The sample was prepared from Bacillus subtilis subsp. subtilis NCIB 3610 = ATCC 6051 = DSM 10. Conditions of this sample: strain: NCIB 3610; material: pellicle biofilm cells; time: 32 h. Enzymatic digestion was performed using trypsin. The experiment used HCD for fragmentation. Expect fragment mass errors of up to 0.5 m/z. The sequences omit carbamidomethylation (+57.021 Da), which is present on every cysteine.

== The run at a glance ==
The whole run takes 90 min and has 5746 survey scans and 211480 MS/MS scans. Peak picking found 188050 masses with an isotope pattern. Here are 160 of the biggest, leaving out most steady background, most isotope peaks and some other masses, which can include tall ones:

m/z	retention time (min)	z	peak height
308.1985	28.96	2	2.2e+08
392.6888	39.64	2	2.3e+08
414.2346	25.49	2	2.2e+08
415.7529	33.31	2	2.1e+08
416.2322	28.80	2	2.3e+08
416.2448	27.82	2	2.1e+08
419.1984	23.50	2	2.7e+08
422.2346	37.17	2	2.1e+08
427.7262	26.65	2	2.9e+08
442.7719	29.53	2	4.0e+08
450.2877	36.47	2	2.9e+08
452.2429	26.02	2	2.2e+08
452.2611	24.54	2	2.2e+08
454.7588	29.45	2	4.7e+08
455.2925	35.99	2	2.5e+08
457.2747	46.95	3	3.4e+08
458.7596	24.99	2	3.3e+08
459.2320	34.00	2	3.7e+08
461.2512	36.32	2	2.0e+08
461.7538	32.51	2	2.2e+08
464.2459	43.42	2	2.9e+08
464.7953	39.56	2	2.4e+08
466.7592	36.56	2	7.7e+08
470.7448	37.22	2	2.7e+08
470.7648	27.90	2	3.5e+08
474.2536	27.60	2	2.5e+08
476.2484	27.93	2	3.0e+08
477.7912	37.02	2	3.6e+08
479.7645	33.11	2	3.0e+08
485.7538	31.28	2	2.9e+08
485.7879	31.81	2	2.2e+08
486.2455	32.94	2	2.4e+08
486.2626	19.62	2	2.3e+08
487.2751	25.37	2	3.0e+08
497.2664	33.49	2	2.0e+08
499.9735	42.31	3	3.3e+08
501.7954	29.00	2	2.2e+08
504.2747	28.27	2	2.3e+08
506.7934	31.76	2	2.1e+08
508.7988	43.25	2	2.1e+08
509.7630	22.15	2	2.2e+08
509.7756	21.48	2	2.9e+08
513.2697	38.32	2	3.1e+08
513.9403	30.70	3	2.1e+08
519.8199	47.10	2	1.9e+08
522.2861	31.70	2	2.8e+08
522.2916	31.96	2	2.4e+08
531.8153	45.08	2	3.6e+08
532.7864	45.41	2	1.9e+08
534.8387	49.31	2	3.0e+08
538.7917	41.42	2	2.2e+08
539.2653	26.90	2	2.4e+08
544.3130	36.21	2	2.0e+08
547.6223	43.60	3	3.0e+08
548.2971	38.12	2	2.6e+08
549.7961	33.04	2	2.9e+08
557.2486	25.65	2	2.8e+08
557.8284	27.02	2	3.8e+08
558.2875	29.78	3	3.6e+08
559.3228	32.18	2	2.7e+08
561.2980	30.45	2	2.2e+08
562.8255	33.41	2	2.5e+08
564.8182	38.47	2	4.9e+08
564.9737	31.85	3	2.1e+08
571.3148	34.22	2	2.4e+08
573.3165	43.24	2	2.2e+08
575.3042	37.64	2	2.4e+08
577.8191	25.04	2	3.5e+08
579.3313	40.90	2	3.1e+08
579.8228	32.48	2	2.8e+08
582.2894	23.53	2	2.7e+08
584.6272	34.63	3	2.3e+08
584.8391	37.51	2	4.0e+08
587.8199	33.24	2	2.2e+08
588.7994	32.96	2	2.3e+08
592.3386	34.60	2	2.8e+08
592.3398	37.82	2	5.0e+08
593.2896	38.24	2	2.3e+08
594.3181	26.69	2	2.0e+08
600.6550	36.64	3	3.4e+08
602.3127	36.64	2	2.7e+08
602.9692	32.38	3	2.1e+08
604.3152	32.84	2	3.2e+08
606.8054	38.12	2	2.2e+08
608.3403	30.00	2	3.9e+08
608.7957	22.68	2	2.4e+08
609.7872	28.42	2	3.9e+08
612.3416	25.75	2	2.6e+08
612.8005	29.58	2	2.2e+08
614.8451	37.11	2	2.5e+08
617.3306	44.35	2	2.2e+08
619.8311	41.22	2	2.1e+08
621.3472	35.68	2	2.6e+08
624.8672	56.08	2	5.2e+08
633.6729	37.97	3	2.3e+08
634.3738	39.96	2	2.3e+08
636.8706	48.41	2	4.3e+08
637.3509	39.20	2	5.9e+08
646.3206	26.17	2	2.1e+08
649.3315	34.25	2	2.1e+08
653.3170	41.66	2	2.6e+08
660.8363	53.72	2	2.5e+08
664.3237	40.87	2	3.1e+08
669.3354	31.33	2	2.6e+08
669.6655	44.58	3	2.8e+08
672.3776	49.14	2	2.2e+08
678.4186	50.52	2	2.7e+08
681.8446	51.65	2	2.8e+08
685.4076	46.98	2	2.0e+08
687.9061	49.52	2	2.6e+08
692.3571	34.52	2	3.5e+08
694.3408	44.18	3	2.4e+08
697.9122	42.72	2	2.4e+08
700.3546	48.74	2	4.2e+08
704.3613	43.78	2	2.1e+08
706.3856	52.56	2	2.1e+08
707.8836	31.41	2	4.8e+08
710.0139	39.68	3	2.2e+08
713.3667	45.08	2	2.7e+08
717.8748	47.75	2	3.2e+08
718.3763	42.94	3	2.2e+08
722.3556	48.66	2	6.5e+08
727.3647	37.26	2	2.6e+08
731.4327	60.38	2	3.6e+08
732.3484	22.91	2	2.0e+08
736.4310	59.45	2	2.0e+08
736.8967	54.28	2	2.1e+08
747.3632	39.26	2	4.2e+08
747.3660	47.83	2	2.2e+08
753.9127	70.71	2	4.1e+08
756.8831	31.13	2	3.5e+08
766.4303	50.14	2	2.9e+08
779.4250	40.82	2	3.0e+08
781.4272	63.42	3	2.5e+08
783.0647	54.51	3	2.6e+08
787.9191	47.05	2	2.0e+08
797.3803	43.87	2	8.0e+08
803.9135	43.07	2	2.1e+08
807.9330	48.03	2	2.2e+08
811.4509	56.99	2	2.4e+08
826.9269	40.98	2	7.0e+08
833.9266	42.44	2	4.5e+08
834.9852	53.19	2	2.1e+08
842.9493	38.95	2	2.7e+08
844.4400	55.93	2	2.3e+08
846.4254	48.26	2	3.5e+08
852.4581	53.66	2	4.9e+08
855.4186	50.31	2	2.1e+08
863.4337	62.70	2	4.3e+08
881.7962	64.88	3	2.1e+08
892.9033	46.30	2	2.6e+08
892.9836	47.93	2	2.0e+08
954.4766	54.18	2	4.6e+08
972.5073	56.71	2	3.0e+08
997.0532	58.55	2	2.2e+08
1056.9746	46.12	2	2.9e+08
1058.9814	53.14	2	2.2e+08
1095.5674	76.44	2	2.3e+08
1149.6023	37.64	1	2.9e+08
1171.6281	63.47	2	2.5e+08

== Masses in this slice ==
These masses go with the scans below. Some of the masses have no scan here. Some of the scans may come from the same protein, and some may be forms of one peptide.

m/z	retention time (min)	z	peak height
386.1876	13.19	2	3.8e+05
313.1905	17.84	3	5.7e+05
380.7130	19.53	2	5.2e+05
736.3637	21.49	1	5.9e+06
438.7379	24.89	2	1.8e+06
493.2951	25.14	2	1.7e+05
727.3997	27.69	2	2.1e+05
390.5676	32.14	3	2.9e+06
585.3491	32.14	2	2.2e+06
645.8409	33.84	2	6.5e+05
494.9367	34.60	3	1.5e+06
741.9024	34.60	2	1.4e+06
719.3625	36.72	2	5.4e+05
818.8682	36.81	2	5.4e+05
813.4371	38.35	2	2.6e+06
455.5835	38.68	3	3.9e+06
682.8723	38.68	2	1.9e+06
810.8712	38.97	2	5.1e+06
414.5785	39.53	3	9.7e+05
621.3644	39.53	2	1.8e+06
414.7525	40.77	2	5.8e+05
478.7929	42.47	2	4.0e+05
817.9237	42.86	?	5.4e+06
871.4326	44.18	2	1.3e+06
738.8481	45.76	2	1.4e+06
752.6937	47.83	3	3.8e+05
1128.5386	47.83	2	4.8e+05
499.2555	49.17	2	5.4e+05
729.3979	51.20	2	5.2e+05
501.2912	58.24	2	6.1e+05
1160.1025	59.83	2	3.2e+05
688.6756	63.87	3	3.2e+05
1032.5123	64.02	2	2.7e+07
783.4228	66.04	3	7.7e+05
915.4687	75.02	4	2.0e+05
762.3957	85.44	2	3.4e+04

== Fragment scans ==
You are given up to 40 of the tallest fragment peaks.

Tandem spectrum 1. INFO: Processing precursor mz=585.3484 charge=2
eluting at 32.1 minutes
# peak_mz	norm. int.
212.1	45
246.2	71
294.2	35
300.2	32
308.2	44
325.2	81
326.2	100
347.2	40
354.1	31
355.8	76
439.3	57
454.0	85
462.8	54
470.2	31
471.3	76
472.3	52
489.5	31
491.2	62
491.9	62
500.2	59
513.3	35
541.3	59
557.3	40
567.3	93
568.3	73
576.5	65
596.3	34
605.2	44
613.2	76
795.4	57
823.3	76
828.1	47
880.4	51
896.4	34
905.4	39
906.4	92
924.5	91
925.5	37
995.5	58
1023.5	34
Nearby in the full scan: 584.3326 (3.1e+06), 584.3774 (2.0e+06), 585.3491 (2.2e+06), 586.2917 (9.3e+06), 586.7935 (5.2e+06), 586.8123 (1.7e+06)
Annotation:
- 246.2: y2 +VK
- 347.2: y3 +T
- 557.3: y5 +PL
- 471.3: y8 2+ +RDL
- 500.2: b4
- 613.2: b5 +L
- 823.3: b7 +PL
- 924.5: b8 +T
- 1023.5: b9 +V
- 906.4: b8-H2O
- 576.5: prec-H2O 2+
- 925.5: b8 isotope
Proposed peptide: IDRDLPLTVK (prob. 0.99)

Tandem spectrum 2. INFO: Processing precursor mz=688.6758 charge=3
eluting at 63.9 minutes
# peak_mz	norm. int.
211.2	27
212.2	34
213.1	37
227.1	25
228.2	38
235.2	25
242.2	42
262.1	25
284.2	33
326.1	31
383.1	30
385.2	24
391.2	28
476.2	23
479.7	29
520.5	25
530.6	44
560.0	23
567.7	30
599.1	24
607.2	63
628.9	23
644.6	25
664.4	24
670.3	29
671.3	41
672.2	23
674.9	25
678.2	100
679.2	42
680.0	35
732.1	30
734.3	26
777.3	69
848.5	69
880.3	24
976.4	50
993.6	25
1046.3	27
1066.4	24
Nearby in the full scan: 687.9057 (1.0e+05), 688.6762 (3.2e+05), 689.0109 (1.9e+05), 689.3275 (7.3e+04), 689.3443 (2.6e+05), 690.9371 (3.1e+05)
Annotation:
- 262.1: y2 +SR
- 391.2: y3 +E
- 607.2: y5 +SE
- 678.2: y6 +A
- 777.3: y7 +V
- 848.5: y8 +A
- 228.2: b2 +IN
- 644.6: b12 2+
- 211.2: b2-NH3
- 976.4: y9 or y18 2+
- 679.2: y6 isotope
Proposed peptide: INPDIFGSMIQAVASEESR (prob. 0.99)

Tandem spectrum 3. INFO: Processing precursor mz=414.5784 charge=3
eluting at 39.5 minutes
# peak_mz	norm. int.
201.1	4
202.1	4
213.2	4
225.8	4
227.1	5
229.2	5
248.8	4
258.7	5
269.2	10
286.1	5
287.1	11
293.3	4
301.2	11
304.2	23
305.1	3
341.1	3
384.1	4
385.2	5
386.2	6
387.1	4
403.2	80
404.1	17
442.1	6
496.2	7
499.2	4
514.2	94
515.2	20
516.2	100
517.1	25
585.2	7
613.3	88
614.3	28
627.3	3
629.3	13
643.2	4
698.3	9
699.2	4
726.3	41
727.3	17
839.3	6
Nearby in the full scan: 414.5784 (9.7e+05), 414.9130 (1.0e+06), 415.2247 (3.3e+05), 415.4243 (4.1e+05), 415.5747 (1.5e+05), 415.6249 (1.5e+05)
Annotation:
- 304.2: y2 +ER
- 403.2: y3 +V
- 516.2: y4 +L
- 258.7: y4 2+
- 629.3: y5 +L
- 514.2: b4
- 613.3: b5 +V
- 726.3: b6 +L
- 839.3: b7 +L
- 287.1: y2-NH3
- 385.2: y3-H2O
- 386.2: y3-NH3
- 499.2: y4-NH3
- 496.2: b4-H2O
- 404.1: y3 isotope
- 515.2: b4 isotope
- 517.1: y4 isotope
- 614.3: b5 isotope
- 727.3: b6 isotope
Proposed peptide: ERLDVLLVER (prob. 0.99)

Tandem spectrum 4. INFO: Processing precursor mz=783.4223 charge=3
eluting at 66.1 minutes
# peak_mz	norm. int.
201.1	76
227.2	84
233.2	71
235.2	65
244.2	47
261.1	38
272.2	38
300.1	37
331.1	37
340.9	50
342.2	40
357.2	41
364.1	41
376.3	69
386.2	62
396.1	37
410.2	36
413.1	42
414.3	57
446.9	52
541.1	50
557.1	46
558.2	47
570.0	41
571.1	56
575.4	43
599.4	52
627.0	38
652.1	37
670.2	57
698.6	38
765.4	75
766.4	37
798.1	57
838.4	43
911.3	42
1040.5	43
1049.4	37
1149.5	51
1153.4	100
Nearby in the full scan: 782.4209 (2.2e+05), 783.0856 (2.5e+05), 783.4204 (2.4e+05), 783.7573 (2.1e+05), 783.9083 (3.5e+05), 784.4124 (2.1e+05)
Annotation:
- 272.2: y2 +PR
- 558.2: y5 +SAK
- 838.4: y14 2+
- 261.1: b2 +LF
- 446.9: b4 +DA
- 233.2: a2
Proposed peptide: LFDALIDIEQQVEYLSAKPR (prob. 0.90)

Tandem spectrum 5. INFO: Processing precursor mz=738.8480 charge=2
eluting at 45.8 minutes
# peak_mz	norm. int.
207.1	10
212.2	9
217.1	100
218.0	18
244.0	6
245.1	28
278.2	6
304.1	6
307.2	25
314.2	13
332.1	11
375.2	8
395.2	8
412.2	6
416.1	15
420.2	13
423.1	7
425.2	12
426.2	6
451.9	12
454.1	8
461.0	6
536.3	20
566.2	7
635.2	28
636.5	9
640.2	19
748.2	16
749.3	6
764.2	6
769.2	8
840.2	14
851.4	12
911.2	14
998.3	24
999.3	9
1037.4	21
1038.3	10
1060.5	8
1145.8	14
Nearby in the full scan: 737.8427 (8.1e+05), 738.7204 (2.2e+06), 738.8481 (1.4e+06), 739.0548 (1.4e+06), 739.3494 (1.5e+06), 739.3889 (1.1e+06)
Annotation:
- 307.2: y2 +CK
- 420.2: y3 +I
- 640.2: y5 +GY
- 769.2: y6 +E
- 840.2: y7 +A
- 911.2: y8 +A
- 998.3: y9 +S
- 245.1: b2 +MI
- 332.1: b3 +S
- 314.2: b3-H2O
- 461.0: b4-H2O
- 217.1: a2
- 304.1: a3
- 999.3: y9 isotope
Proposed peptide: MISFSAAEGYICK (prob. 0.99)

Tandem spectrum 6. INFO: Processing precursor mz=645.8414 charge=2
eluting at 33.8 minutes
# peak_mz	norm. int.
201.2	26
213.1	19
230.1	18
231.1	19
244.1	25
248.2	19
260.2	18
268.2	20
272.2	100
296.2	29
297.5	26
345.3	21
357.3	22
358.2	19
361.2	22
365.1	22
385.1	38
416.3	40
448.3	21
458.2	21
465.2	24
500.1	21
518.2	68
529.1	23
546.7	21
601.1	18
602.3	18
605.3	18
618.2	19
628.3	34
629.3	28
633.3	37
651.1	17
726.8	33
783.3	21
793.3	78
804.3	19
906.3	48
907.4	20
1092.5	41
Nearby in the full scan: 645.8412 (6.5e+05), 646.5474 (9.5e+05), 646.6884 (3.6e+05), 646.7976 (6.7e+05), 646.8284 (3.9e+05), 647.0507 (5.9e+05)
Annotation:
- 248.2: y2 +TK
- 361.2: y3 +I
- 448.3: y4 +S
- 633.3: y6 +GQ
- 793.3: y7 +C
- 906.3: y8 +I
- 272.2: b3 +GDV
- 385.1: b4 +L
- 230.1: y2-H2O
- 231.1: y2-NH3
- 244.1: a3
- 907.4: y8 isotope
Proposed peptide: GDVLICGQSITK (prob. 0.99)

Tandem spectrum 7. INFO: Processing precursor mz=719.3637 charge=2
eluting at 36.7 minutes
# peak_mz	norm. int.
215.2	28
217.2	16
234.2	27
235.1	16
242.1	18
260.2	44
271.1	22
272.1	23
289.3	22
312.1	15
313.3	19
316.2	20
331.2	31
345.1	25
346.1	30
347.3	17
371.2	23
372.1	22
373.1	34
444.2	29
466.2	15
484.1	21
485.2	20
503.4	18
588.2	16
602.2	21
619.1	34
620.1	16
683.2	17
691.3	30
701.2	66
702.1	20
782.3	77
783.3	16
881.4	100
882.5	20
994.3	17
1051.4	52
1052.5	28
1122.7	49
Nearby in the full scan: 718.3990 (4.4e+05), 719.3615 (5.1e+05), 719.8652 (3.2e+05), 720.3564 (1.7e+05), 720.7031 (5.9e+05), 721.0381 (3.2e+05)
Annotation:
- 289.3: y2 +NR
- 619.1: y5 +SNE
- 782.3: y6 +Y
- 881.4: y7 +V
- 994.3: y8 +I
- 1051.4: y9 +G
- 1122.7: y10 +A
- 316.2: b3 +AIM
- 444.2: b5 +AG
- 271.1: y2-H2O
- 272.1: y2-NH3
- 602.2: y5-NH3
- 620.1: y5 isotope
- 783.3: y6 isotope
- 882.5: y7 isotope
- 1052.5: y9 isotope
Proposed peptide: AIMAGIVYSNENR (prob. 0.99)

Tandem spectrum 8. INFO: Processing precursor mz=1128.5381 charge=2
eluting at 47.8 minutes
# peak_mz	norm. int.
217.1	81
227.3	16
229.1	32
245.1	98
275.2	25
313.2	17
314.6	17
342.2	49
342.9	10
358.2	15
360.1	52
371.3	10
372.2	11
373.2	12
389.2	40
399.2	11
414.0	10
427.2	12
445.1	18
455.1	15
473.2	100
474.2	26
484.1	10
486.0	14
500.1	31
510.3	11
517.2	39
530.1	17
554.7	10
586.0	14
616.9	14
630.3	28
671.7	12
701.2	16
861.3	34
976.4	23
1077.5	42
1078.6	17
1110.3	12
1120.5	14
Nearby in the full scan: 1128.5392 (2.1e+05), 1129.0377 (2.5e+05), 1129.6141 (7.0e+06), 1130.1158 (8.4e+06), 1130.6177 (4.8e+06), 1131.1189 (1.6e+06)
Annotation:
- 275.2: y3 +GAK
- 389.2: y4 +N
- 517.2: y5 +Q
- 630.3: y6 +L
- 861.3: y8 +CA
- 976.4: y9 +D
- 1077.5: y10 +T
- 245.1: b2 +IM
- 358.2: b3 +I
- 473.2: b4 +D
- 372.2: y4-NH3
- 455.1: b4-H2O
- 217.1: a2
- 445.1: a4
- 474.2: b4 isotope
- 1078.6: y10 isotope
Proposed peptide: IMIDIGSSTGGFTDCALQNGAK (prob. 0.99)

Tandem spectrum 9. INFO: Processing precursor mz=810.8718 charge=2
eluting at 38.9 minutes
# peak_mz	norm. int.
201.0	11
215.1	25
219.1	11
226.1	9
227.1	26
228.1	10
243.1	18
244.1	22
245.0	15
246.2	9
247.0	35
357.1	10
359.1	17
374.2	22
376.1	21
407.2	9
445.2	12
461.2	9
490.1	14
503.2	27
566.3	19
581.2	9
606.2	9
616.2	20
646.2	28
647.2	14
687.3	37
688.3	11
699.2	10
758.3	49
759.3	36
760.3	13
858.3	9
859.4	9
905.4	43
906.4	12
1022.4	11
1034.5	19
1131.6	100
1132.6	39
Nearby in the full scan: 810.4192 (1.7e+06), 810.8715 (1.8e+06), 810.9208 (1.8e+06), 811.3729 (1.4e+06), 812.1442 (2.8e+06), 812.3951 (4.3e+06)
Annotation:
- 246.2: y2 +AR
- 374.2: y3 +Q
- 503.2: y4 +E
- 616.2: y5 +I
- 687.3: y6 +A
- 758.3: y7 +A
- 905.4: y8 +F
- 1034.5: y9 +E
- 1131.6: y10 +P
- 566.3: y10 2+
- 247.0: b2 +MD
- 376.1: b3 +E
- 490.1: b4 +N
- 357.1: y3-NH3
- 699.2: b6-NH3
- 219.1: a2
- 906.4: y8 isotope
- 1132.6: y10 isotope
Proposed peptide: MDENPEFAAIEQAR (prob. 0.99)

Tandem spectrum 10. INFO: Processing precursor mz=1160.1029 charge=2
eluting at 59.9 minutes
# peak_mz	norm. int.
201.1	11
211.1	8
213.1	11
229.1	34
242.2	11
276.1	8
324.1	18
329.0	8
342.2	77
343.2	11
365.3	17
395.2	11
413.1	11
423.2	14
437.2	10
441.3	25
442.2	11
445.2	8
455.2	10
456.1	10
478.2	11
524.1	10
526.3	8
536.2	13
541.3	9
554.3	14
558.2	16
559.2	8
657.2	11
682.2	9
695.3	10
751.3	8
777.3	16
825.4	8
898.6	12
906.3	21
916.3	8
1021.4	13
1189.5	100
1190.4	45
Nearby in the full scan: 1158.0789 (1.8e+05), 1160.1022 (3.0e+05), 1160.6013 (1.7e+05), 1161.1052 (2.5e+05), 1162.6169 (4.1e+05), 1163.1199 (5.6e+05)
Annotation:
- 365.3: y3 +SMK
- 478.2: y4 +L
- 777.3: y7 +GNQ
- 906.3: y8 +E
- 1021.4: y9 +D
- 1189.5: y11 +PA
- 229.1: b2 +EV
- 342.2: b3 +L
- 441.3: b4 +V
- 554.3: b5 +L
- 682.2: b6 +Q
- 211.1: b2-H2O
- 324.1: b3-H2O
- 423.2: b4-H2O
- 536.2: b5-H2O
- 751.3: b7-H2O
- 898.6: b8-H2O
- 201.1: a2
- 526.3: a5
- 1190.4: y11 isotope
Proposed peptide: EVLVLQSFLTPADEGNQLSMK (prob. 0.99)

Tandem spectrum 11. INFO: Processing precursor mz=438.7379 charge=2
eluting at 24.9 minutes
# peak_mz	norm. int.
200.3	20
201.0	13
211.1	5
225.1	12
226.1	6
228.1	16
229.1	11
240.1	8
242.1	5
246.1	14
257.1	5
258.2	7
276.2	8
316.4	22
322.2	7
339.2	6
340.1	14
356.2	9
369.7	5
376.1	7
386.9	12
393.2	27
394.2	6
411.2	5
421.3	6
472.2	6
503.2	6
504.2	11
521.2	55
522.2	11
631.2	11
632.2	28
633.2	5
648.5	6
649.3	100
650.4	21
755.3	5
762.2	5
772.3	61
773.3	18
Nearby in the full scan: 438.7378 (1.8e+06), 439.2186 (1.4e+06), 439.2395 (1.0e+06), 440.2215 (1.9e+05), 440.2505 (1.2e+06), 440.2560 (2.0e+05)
Annotation:
- 246.1: y2 +AR
- 393.2: y3 +F
- 521.2: y4 +Q
- 649.3: y5 +Q
- 228.1: b2 +NL
- 356.2: b3 +Q
- 631.2: b5 +QF
- 376.1: y3-NH3
- 504.2: y4-NH3
- 632.2: y5-NH3
- 211.1: b2-NH3
- 339.2: b3-NH3
- 394.2: y3 isotope
- 522.2: y4 isotope
- 633.2: y5-NH3 isotope
- 650.4: y5 isotope
Proposed peptide: NLQQFAR (prob. 0.99)

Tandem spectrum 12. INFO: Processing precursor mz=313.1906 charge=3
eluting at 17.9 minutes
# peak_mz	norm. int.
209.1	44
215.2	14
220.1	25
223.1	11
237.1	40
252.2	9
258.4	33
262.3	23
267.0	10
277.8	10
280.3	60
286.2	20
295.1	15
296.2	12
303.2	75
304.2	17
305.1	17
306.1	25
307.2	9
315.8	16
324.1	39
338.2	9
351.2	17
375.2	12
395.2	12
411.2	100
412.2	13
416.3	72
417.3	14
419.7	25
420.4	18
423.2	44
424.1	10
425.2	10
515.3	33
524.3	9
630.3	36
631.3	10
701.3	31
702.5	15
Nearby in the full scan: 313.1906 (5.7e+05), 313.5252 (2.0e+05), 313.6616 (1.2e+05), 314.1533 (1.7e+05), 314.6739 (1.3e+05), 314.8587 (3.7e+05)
Annotation:
- 303.2: y2 +KR
- 416.3: y3 +L
- 515.3: y4 +V
- 258.4: y4 2+
- 630.3: y5 +D
- 315.8: y5 2+
- 701.3: y6 +A
- 351.2: y6 2+
- 419.7: y7 2+ +H
- 237.1: b2 +VH
- 423.2: b4 +AD
- 209.1: a2
- 280.3: y7 3+ or a3
- 417.3: y3 isotope
- 424.1: b4 isotope
- 631.3: y5 isotope
- 702.5: y6 isotope
Proposed peptide: VHADVLKR (prob. 0.99)

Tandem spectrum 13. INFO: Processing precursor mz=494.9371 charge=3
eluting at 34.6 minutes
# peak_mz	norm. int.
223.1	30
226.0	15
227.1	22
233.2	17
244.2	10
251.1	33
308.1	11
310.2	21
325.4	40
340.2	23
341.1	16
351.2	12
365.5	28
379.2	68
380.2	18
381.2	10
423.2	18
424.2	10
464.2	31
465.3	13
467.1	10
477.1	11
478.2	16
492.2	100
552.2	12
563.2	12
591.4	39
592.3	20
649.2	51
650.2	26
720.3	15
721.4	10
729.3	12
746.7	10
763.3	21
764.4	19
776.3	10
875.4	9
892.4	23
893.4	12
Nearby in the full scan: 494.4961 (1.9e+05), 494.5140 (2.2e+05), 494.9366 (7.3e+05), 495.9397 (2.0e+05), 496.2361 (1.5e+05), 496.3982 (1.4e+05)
Annotation:
- 310.2: y2 +YK
- 423.2: y3 +L
- 552.2: y4 +E
- 649.2: y5 +P
- 325.4: y5 2+
- 763.3: y6 +N
- 892.4: y7 +E
- 251.1: b2 +HI
- 308.1: b3 +G
- 379.2: b4 +A
- 492.2: b5 +I
- 591.4: b6 +V
- 720.3: b7 +E
- 875.4: y7-NH3
- 223.1: a2
- 464.2: a5
- 380.2: b4 isotope
- 592.3: b6 isotope
- 650.2: y5 isotope
- 893.4: y7 isotope
Proposed peptide: HIGAIVENPELYK (prob. 0.99)

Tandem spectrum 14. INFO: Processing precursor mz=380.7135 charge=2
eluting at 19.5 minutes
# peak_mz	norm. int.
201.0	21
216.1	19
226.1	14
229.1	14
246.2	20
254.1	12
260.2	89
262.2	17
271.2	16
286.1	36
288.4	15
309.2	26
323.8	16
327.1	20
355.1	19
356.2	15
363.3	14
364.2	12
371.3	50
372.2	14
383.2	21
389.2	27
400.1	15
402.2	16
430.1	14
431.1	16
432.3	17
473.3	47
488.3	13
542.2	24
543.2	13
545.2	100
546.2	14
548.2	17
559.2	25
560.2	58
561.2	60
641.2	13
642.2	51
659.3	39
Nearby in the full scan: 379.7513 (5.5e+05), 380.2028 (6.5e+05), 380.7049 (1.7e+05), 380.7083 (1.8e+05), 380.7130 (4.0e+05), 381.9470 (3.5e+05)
Annotation:
- 260.2: y2 +IK
- 389.2: y3 +E
- 488.3: y4 +V
- 545.2: y5 +G
- 659.3: y6 +N
- 216.1: b2 +TN
- 355.1: b4-NH3
- 546.2: y5 isotope
Proposed peptide: TNGVEIK (prob. 0.90)

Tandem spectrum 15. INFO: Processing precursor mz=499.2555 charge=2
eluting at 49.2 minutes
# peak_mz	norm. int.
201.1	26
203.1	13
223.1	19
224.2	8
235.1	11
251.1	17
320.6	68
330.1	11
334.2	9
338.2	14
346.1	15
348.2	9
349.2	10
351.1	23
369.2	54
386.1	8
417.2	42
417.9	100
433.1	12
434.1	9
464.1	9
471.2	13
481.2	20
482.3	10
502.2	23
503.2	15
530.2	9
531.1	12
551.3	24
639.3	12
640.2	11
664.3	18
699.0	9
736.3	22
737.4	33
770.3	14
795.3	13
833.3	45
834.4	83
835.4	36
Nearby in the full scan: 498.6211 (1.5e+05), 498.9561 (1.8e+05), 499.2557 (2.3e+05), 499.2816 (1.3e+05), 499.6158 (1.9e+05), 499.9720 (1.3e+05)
Annotation:
- 351.1: y3 +FGK
- 464.1: y4 +I
- 551.3: y5 +S
- 664.3: y6 +L
- 795.3: y7 +M
- 203.1: b2 +SD
- 833.3: b8-H2O
- 334.2: b3 or y3-NH3
Proposed peptide: SDMLSIFGK (prob. 0.90)

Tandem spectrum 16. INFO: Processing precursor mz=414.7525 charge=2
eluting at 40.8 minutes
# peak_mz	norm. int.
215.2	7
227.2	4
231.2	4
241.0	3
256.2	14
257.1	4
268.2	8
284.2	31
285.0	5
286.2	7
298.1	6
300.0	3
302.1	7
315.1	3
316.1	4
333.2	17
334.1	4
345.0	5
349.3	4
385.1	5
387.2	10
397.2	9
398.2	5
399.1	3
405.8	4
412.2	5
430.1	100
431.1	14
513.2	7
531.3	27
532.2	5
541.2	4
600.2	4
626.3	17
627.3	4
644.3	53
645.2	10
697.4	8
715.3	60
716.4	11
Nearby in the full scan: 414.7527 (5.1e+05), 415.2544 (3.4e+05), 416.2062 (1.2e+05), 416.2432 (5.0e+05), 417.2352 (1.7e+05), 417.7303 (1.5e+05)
Annotation:
- 333.2: y2 +WK
- 430.1: y3 +P
- 531.3: y4 +T
- 644.3: y5 +L
- 715.3: y6 +A
- 298.1: b3 +LAL
- 315.1: y2-H2O
- 316.1: y2-NH3
- 412.2: y3-H2O
- 513.2: y4-H2O
- 626.3: y5-H2O
- 697.4: y6-H2O
- 431.1: y3 isotope
- 532.2: y4 isotope
- 645.2: y5 isotope
- 716.4: y6 isotope
Proposed peptide: LALTPWK (prob. 0.95)

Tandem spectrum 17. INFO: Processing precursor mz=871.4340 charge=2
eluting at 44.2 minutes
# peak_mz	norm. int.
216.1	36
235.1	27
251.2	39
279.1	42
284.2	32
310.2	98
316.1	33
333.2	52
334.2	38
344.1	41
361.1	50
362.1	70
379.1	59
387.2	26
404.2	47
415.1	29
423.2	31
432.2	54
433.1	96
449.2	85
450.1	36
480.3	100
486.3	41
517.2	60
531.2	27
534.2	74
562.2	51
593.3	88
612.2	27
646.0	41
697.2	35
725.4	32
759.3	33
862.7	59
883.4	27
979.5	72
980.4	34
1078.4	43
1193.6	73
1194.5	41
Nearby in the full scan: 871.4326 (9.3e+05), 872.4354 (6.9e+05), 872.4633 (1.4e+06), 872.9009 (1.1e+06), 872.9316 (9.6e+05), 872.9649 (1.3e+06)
Annotation:
- 333.2: y2 +WK
- 404.2: y3 +A
- 517.2: y4 +L
- 759.3: y6 +NQ
- 979.5: y8 +GY
- 1078.4: y9 +V
- 1193.6: y10 +D
- 216.1: b2 +QS
- 379.1: b3 +Y
- 387.2: y3-NH3
- 361.1: b3-H2O
- 362.1: b3-NH3
- 432.2: b4-H2O
- 531.2: b5-H2O
- 862.7: prec-H2O 2+
- 980.4: y8 isotope
- 1194.5: y10 isotope
Proposed peptide: QSYAVDVGYNQLAWK (prob. 0.99)

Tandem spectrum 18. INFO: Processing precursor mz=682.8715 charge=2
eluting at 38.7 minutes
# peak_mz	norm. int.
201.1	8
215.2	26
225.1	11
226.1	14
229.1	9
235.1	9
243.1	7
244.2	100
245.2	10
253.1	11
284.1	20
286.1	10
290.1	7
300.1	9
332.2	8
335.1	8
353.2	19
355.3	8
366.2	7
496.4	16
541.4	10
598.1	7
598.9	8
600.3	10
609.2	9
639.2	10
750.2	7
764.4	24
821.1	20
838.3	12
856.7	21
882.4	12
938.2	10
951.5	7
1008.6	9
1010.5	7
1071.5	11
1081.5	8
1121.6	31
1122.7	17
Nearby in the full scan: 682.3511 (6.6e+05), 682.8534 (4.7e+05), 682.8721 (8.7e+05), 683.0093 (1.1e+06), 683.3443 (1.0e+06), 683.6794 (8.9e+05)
Annotation:
- 244.2: y2 +PK
- 496.4: y4 +HD
- 609.2: y5 +L
- 882.4: y7 +CL
- 1010.5: y8 +Q
- 1081.5: y9 +A
- 541.4: y9 2+
- 598.1: y10 2+ +L
- 284.1: b3 +LGL
- 355.3: b4 +A
- 1121.6: b10
- 226.1: y2-H2O
- 1122.7: b10 isotope
Proposed peptide: LGLAQCLLHDPK (prob. 0.99)

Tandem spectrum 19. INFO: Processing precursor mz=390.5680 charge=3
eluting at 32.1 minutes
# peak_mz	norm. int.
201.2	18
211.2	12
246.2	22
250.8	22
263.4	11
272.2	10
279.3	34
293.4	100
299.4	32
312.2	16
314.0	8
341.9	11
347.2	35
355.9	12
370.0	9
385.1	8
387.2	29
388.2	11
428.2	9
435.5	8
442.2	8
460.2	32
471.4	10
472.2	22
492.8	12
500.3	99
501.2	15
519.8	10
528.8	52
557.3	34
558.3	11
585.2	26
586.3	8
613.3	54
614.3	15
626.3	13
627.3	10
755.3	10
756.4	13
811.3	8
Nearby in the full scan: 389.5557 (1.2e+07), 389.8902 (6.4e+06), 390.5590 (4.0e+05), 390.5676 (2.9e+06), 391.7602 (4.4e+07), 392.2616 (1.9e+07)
Same neutral mass as scan 1, at another charge and at about the same time. The peaks in common include scan 1's b4, b5, y2, y3, y5 and y8 2+.
Annotation:
- 246.2: y2 +VK
- 347.2: y3 +T
- 460.2: y4 +L
- 557.3: y5 +P
- 279.3: y5 2+
- 471.4: y8 2+ +RDL
- 528.8: y9 2+ +D
- 385.1: b3 +IDR
- 500.3: b4 +D
- 250.8: b4 2+
- 613.3: b5 +L
- 355.9: b6 2+ +P
- 442.2: y4-H2O
- 519.8: y9-H2O 2+
- 201.2: a2
- 472.2: a4
- 501.2: b4 isotope
- 558.3: y5 isotope
- 614.3: b5 isotope
Proposed peptide: IDRDLPLTVK (prob. 0.99)

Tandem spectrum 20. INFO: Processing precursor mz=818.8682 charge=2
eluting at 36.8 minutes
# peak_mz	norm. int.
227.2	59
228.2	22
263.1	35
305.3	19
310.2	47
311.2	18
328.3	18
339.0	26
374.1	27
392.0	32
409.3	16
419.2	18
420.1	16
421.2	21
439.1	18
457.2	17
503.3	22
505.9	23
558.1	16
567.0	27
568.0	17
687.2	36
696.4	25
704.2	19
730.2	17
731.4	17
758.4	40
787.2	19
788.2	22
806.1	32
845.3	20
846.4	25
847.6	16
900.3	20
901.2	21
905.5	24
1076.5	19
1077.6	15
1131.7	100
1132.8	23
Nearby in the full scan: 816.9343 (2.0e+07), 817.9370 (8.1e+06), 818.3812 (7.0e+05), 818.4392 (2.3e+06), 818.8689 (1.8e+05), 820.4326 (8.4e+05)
Compared with scan 9, this peptide measures about 15.99 Da heavier. Shared peaks include scan 9's y3, y4, y6, y7, y8 and y10. Shifted by that mass: scan 9's b2 to 263.1, b3 to 392.0.
Annotation:
- 374.1: y3 +QAR
- 503.3: y4 +E
- 687.2: y6 +AI
- 758.4: y7 +A
- 905.5: y8 +F
- 1131.7: y10 +PE
- 263.1: b2 +M[Oxidation]D
- 392.0: b3 +E
- 704.2: a6
- 1132.8: y10 isotope
Proposed peptide: M[Oxidation]DENPEFAAIEQAR (prob. 0.99)

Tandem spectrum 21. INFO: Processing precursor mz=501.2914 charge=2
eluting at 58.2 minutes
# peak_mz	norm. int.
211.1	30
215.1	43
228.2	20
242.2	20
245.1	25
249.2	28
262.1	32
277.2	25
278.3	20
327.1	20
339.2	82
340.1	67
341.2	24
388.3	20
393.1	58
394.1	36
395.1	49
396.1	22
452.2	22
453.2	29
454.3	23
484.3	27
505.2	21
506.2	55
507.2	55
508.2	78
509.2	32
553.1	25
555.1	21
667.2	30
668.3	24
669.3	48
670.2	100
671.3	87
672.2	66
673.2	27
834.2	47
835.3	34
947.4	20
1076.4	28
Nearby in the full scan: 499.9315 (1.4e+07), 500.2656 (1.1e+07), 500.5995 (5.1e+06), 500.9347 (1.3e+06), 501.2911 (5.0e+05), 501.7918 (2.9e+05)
Annotation: no ion series assigned
Proposed peptide: no peptide assigned

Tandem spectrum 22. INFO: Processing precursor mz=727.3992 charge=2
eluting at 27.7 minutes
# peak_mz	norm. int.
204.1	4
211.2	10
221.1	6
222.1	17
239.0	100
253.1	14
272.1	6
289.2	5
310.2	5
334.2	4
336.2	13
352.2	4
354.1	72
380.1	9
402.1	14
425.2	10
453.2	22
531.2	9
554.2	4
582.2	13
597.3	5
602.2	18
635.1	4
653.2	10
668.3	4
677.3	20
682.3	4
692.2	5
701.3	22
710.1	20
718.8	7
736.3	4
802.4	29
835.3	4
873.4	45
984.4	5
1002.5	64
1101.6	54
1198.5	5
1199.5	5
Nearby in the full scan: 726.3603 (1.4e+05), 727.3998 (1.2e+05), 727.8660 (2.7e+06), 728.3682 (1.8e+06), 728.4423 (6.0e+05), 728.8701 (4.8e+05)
Annotation: no ion series assigned
Proposed peptide: unknown

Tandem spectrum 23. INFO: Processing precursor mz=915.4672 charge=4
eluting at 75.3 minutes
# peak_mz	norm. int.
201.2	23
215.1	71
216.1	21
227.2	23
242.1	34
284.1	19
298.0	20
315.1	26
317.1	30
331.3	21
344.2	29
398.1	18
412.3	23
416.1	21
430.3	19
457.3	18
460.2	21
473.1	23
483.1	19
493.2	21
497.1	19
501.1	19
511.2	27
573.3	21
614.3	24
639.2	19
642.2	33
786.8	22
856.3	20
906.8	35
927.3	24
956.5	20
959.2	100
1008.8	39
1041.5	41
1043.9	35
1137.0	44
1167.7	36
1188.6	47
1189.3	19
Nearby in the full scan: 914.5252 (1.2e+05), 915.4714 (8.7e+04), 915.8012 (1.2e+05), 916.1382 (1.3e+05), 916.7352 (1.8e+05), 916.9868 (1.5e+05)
Annotation: no ion series assigned
Proposed peptide: none found

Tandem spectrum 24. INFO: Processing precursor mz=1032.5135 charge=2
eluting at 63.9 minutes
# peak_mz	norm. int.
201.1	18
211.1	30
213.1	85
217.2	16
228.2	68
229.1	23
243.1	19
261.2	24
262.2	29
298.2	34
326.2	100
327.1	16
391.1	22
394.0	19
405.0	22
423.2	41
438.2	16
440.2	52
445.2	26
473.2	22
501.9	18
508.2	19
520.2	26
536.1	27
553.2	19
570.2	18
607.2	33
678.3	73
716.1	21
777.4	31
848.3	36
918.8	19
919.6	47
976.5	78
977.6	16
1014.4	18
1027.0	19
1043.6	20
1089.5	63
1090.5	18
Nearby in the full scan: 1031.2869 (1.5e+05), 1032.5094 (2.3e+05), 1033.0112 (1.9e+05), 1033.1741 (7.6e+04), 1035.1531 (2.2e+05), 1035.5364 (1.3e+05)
The same neutral mass as scan 2, at another charge and at about the same time. The peaks in common include scan 2's b2, y2, y3, y5, y6, y7 and y8.
Annotation:
- 262.2: y2 +SR
- 391.1: y3 +E
- 520.2: y4 +E
- 607.2: y5 +S
- 678.3: y6 +A
- 777.4: y7 +V
- 848.3: y8 +A
- 976.5: y9 +Q
- 1089.5: y10 +I
- 228.2: b2 +IN
- 440.2: b4 +PD
- 553.2: b5 +I
- 211.1: b2-NH3
- 423.2: b4-NH3
- 977.6: y9 isotope
- 1090.5: y10 isotope
Proposed peptide: INPDIFGSMIQAVASEESR (prob. 0.99)

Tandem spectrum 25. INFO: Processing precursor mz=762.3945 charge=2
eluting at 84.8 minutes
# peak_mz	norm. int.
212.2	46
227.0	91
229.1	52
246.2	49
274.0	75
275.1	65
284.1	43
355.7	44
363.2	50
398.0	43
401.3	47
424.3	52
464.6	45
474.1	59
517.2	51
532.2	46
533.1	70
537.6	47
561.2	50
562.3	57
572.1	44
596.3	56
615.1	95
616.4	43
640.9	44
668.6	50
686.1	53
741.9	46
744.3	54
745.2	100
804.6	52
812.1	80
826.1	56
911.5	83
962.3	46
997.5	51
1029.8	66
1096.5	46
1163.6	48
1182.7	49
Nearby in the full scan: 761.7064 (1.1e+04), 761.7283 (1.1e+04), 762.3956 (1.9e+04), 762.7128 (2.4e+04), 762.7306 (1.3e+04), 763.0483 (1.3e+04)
Annotation: no ion series assigned
Proposed peptide: not identified

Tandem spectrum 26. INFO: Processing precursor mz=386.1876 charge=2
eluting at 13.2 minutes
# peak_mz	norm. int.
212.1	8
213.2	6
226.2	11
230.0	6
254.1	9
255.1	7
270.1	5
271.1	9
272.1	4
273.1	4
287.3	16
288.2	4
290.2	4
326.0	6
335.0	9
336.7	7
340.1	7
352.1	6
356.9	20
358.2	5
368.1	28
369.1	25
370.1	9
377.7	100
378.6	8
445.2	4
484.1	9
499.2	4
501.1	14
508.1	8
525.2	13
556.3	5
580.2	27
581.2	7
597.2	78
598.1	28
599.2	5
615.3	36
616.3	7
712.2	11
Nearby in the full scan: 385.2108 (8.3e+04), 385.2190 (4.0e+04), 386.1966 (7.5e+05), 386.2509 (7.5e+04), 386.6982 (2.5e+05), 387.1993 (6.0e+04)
Annotation: no ion series assigned
Proposed peptide: unknown

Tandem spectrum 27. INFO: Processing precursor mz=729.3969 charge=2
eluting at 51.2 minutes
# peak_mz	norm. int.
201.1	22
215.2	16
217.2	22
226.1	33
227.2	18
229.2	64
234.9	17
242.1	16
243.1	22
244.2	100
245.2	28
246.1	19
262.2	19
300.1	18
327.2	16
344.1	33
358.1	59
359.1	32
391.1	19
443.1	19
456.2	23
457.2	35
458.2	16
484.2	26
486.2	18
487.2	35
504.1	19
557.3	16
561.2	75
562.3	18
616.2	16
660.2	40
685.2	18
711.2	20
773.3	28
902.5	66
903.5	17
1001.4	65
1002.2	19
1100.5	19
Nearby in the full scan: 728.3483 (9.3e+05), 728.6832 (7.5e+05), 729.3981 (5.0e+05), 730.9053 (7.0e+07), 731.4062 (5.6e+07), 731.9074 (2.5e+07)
Annotation:
- 391.1: y3 +TDR
- 504.1: y4 +L
- 561.2: y5 +G
- 660.2: y6 +V
- 773.3: y7 +L
- 902.5: y8 +E
- 1001.4: y9 +V
- 1100.5: y10 +V
- 229.2: b2 +ID
- 358.1: b3 +E
- 457.2: b4 +V
- 685.2: b6 +VE
- 486.2: y4-H2O
- 487.2: y4-NH3
- 201.1: a2
- 562.3: y5 isotope
- 903.5: y8 isotope
Proposed peptide: IDEVVELVGLTDR (prob. 0.99)

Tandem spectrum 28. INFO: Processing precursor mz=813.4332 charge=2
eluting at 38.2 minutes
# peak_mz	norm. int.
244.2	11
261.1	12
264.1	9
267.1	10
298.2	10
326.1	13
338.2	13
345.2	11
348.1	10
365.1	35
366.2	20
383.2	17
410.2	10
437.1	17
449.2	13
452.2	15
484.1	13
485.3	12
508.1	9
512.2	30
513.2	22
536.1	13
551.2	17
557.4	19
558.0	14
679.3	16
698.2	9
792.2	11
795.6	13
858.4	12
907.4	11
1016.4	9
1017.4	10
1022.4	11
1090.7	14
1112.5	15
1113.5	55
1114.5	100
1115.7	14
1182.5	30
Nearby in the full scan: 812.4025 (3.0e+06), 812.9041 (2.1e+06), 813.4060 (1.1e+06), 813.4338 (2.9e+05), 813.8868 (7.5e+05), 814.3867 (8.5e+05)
Annotation: no ion series assigned
Proposed peptide: unknown

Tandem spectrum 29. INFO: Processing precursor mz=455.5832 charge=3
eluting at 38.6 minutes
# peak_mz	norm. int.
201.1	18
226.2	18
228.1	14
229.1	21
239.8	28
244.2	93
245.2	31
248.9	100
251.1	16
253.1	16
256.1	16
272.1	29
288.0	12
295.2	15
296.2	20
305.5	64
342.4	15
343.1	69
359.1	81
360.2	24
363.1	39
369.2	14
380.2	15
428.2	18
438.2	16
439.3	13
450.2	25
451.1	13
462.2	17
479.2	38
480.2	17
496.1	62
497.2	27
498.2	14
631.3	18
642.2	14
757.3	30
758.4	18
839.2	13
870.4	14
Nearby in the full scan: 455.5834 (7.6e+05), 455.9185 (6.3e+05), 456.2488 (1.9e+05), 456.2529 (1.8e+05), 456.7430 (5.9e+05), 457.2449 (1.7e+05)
Annotation:
- 244.2: y2 +PK
- 359.1: y3 +D
- 496.1: y4 +H
- 248.9: y4 2+
- 226.2: y2-H2O
- 479.2: y4-NH3
- 256.1: a3
- 360.2: y3 isotope
- 480.2: y4-NH3 isotope
- 497.2: y4 isotope
Proposed peptide: LGLAQCLLHDPK (prob. 0.90)

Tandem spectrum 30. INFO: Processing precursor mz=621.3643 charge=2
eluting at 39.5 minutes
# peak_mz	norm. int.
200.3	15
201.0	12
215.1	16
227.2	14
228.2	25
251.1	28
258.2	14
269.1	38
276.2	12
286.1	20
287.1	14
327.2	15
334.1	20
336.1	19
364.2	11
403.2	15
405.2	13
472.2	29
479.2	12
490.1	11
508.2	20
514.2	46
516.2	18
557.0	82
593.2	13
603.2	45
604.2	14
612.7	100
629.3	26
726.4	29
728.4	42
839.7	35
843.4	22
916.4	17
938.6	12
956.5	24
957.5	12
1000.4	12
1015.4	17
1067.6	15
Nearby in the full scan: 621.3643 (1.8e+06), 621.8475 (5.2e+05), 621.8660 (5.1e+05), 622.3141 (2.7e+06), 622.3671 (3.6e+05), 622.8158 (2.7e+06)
The same neutral mass as scan 3, in a different charge state and at about the same time. The peaks in common include scan 3's b4, b6, y3, y4 and y5.
Annotation:
- 403.2: y3 +VER
- 516.2: y4 +L
- 629.3: y5 +L
- 728.4: y6 +V
- 843.4: y7 +D
- 956.5: y8 +L
- 557.0: y9 2+ +R
- 286.1: b2 +ER
- 514.2: b4 +LD
- 726.4: b6 +VL
- 938.6: b8 +LV
- 1067.6: b9 +E
- 269.1: b2-NH3
- 258.2: a2
- 612.7: prec-H2O 2+
- 957.5: y8 isotope
Proposed peptide: ERLDVLLVER (prob. 0.99)

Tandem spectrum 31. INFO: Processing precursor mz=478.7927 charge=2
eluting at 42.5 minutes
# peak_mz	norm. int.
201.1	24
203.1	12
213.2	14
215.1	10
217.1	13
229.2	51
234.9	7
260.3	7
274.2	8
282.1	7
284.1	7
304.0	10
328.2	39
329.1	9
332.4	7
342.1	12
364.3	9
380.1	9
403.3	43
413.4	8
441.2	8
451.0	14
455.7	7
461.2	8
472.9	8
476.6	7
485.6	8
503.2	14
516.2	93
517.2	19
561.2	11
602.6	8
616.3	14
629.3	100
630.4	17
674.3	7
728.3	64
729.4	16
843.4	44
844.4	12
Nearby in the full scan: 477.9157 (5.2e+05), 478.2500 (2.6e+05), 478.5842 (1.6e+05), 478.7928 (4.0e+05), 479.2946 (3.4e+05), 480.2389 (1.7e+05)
Compared with scan 3, the neutral mass is about 285.14 Da lighter. Shared peaks include scan 3's y2, y3, y4 and y5. Shifted by that mass: scan 3's b4 to 229.2 (b2 here), b5 to 328.2 (b3 here), b6 to 441.2 (b4 here).
Annotation:
- 304.0: y2 +ER
- 403.3: y3 +V
- 516.2: y4 +L
- 629.3: y5 +L
- 728.3: y6 +V
- 843.4: y7 +D
- 229.2: b2 +LD
- 328.2: b3 +V
- 441.2: b4 +L
- 201.1: a2
- 517.2: y4 isotope
- 630.4: y5 isotope
- 729.4: y6 isotope
- 844.4: y7 isotope
Proposed peptide: LDVLLVER (prob. 0.99)

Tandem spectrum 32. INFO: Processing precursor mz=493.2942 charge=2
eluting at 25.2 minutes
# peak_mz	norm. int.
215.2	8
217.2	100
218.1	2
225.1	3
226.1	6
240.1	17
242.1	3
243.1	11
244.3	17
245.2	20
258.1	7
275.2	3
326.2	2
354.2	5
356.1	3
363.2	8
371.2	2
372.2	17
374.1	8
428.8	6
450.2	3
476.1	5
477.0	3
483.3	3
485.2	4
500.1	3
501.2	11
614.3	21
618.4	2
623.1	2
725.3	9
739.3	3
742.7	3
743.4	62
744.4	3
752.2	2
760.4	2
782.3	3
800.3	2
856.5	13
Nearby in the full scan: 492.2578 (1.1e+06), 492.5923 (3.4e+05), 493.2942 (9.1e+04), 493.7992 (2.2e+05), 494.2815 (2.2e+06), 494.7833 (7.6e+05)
Annotation:
- 743.4: y7
- 372.2: y7 2+
- 856.5: y8 +L
- 428.8: y8 2+
- 243.1: b2 +EL
- 782.3: b7
- 725.3: y7-H2O
- 225.1: b2-H2O
- 744.4: y7 isotope
Proposed peptide: ELGRTPKGK (prob. 0.35) or EREAKKPK (prob. 0.05)
Different peptides fit this precursor.

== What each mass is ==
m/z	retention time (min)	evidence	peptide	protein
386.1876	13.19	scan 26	unknown	-
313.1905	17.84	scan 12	VHADVLKR	yqxC
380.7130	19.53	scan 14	TNGVEIK	yhcH
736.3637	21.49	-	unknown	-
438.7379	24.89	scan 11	NLQQFAR	yhcH
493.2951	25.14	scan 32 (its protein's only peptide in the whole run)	ELGRTPKGK (only a guess)	Uncharacterized protein (A0A0D1KE75), if the peptide is right (rests on one peptide)
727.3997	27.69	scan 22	unknown	-
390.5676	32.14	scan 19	IDRDLPLTVK	yqxC
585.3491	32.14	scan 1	IDRDLPLTVK	yqxC
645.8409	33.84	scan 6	GDVLICGQSITK	yhcH
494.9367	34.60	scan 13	HIGAIVENPELYK	yhcH
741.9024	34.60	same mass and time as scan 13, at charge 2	HIGAIVENPELYK	yhcH
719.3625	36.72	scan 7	AIMAGIVYSNENR	yqxC
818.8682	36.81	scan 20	M[Oxidation]DENPEFAAIEQAR	gbsR
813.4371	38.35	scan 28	unknown	-
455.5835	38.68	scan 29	LGLAQCLLHDPK	yhcH
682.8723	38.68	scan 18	LGLAQCLLHDPK	yhcH
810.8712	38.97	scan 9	MDENPEFAAIEQAR	gbsR
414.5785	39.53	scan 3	ERLDVLLVER	yqxC
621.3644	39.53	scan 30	ERLDVLLVER	yqxC
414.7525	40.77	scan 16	LALTPWK	dnmA
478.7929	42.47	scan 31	LDVLLVER	yqxC
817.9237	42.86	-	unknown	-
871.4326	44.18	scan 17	QSYAVDVGYNQLAWK	yqxC
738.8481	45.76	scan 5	MISFSAAEGYICK	yqxC
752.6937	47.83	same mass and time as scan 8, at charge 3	IMIDIGSSTGGFTDCALQNGAK	yqxC
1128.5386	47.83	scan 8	IMIDIGSSTGGFTDCALQNGAK	yqxC
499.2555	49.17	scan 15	SDMLSIFGK	dnmA
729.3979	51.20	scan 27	IDEVVELVGLTDR	yhcH
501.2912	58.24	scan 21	unknown	-
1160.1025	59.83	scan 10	EVLVLQSFLTPADEGNQLSMK	yxkF
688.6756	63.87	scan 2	INPDIFGSMIQAVASEESR	dnmA
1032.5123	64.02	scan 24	INPDIFGSMIQAVASEESR	dnmA
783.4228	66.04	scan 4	LFDALIDIEQQVEYLSAKPR	dnmA
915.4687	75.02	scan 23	unknown	-
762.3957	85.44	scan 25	unknown	-

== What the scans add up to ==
- Scans 1, 3, 5, 7, 8, 12, 17, 19, 30 and 31: 8 peptides of Putative rRNA methyltransferase YqxC (yqxC, P19672). These scans cover residues 6-15, 27-39, 47-56, 85-121 and 204-224 of its 281 residues.
- Scans 2, 4, 15, 16 and 24: 4 peptides of DNA methyltransferase A (dnmA, O31504). These scans cover residues 70-89, 271-289, 477-485 and 704-710 of its 879 residues.
- Scans 6, 11, 13, 14, 18, 27 and 29: 6 peptides of Uncharacterized ABC transporter ATP-binding protein YhcH (yhcH, P54592). These scans cover residues 59-70, 78-90, 97-103, 113-125, 141-152 and 251-257 of its 305 residues.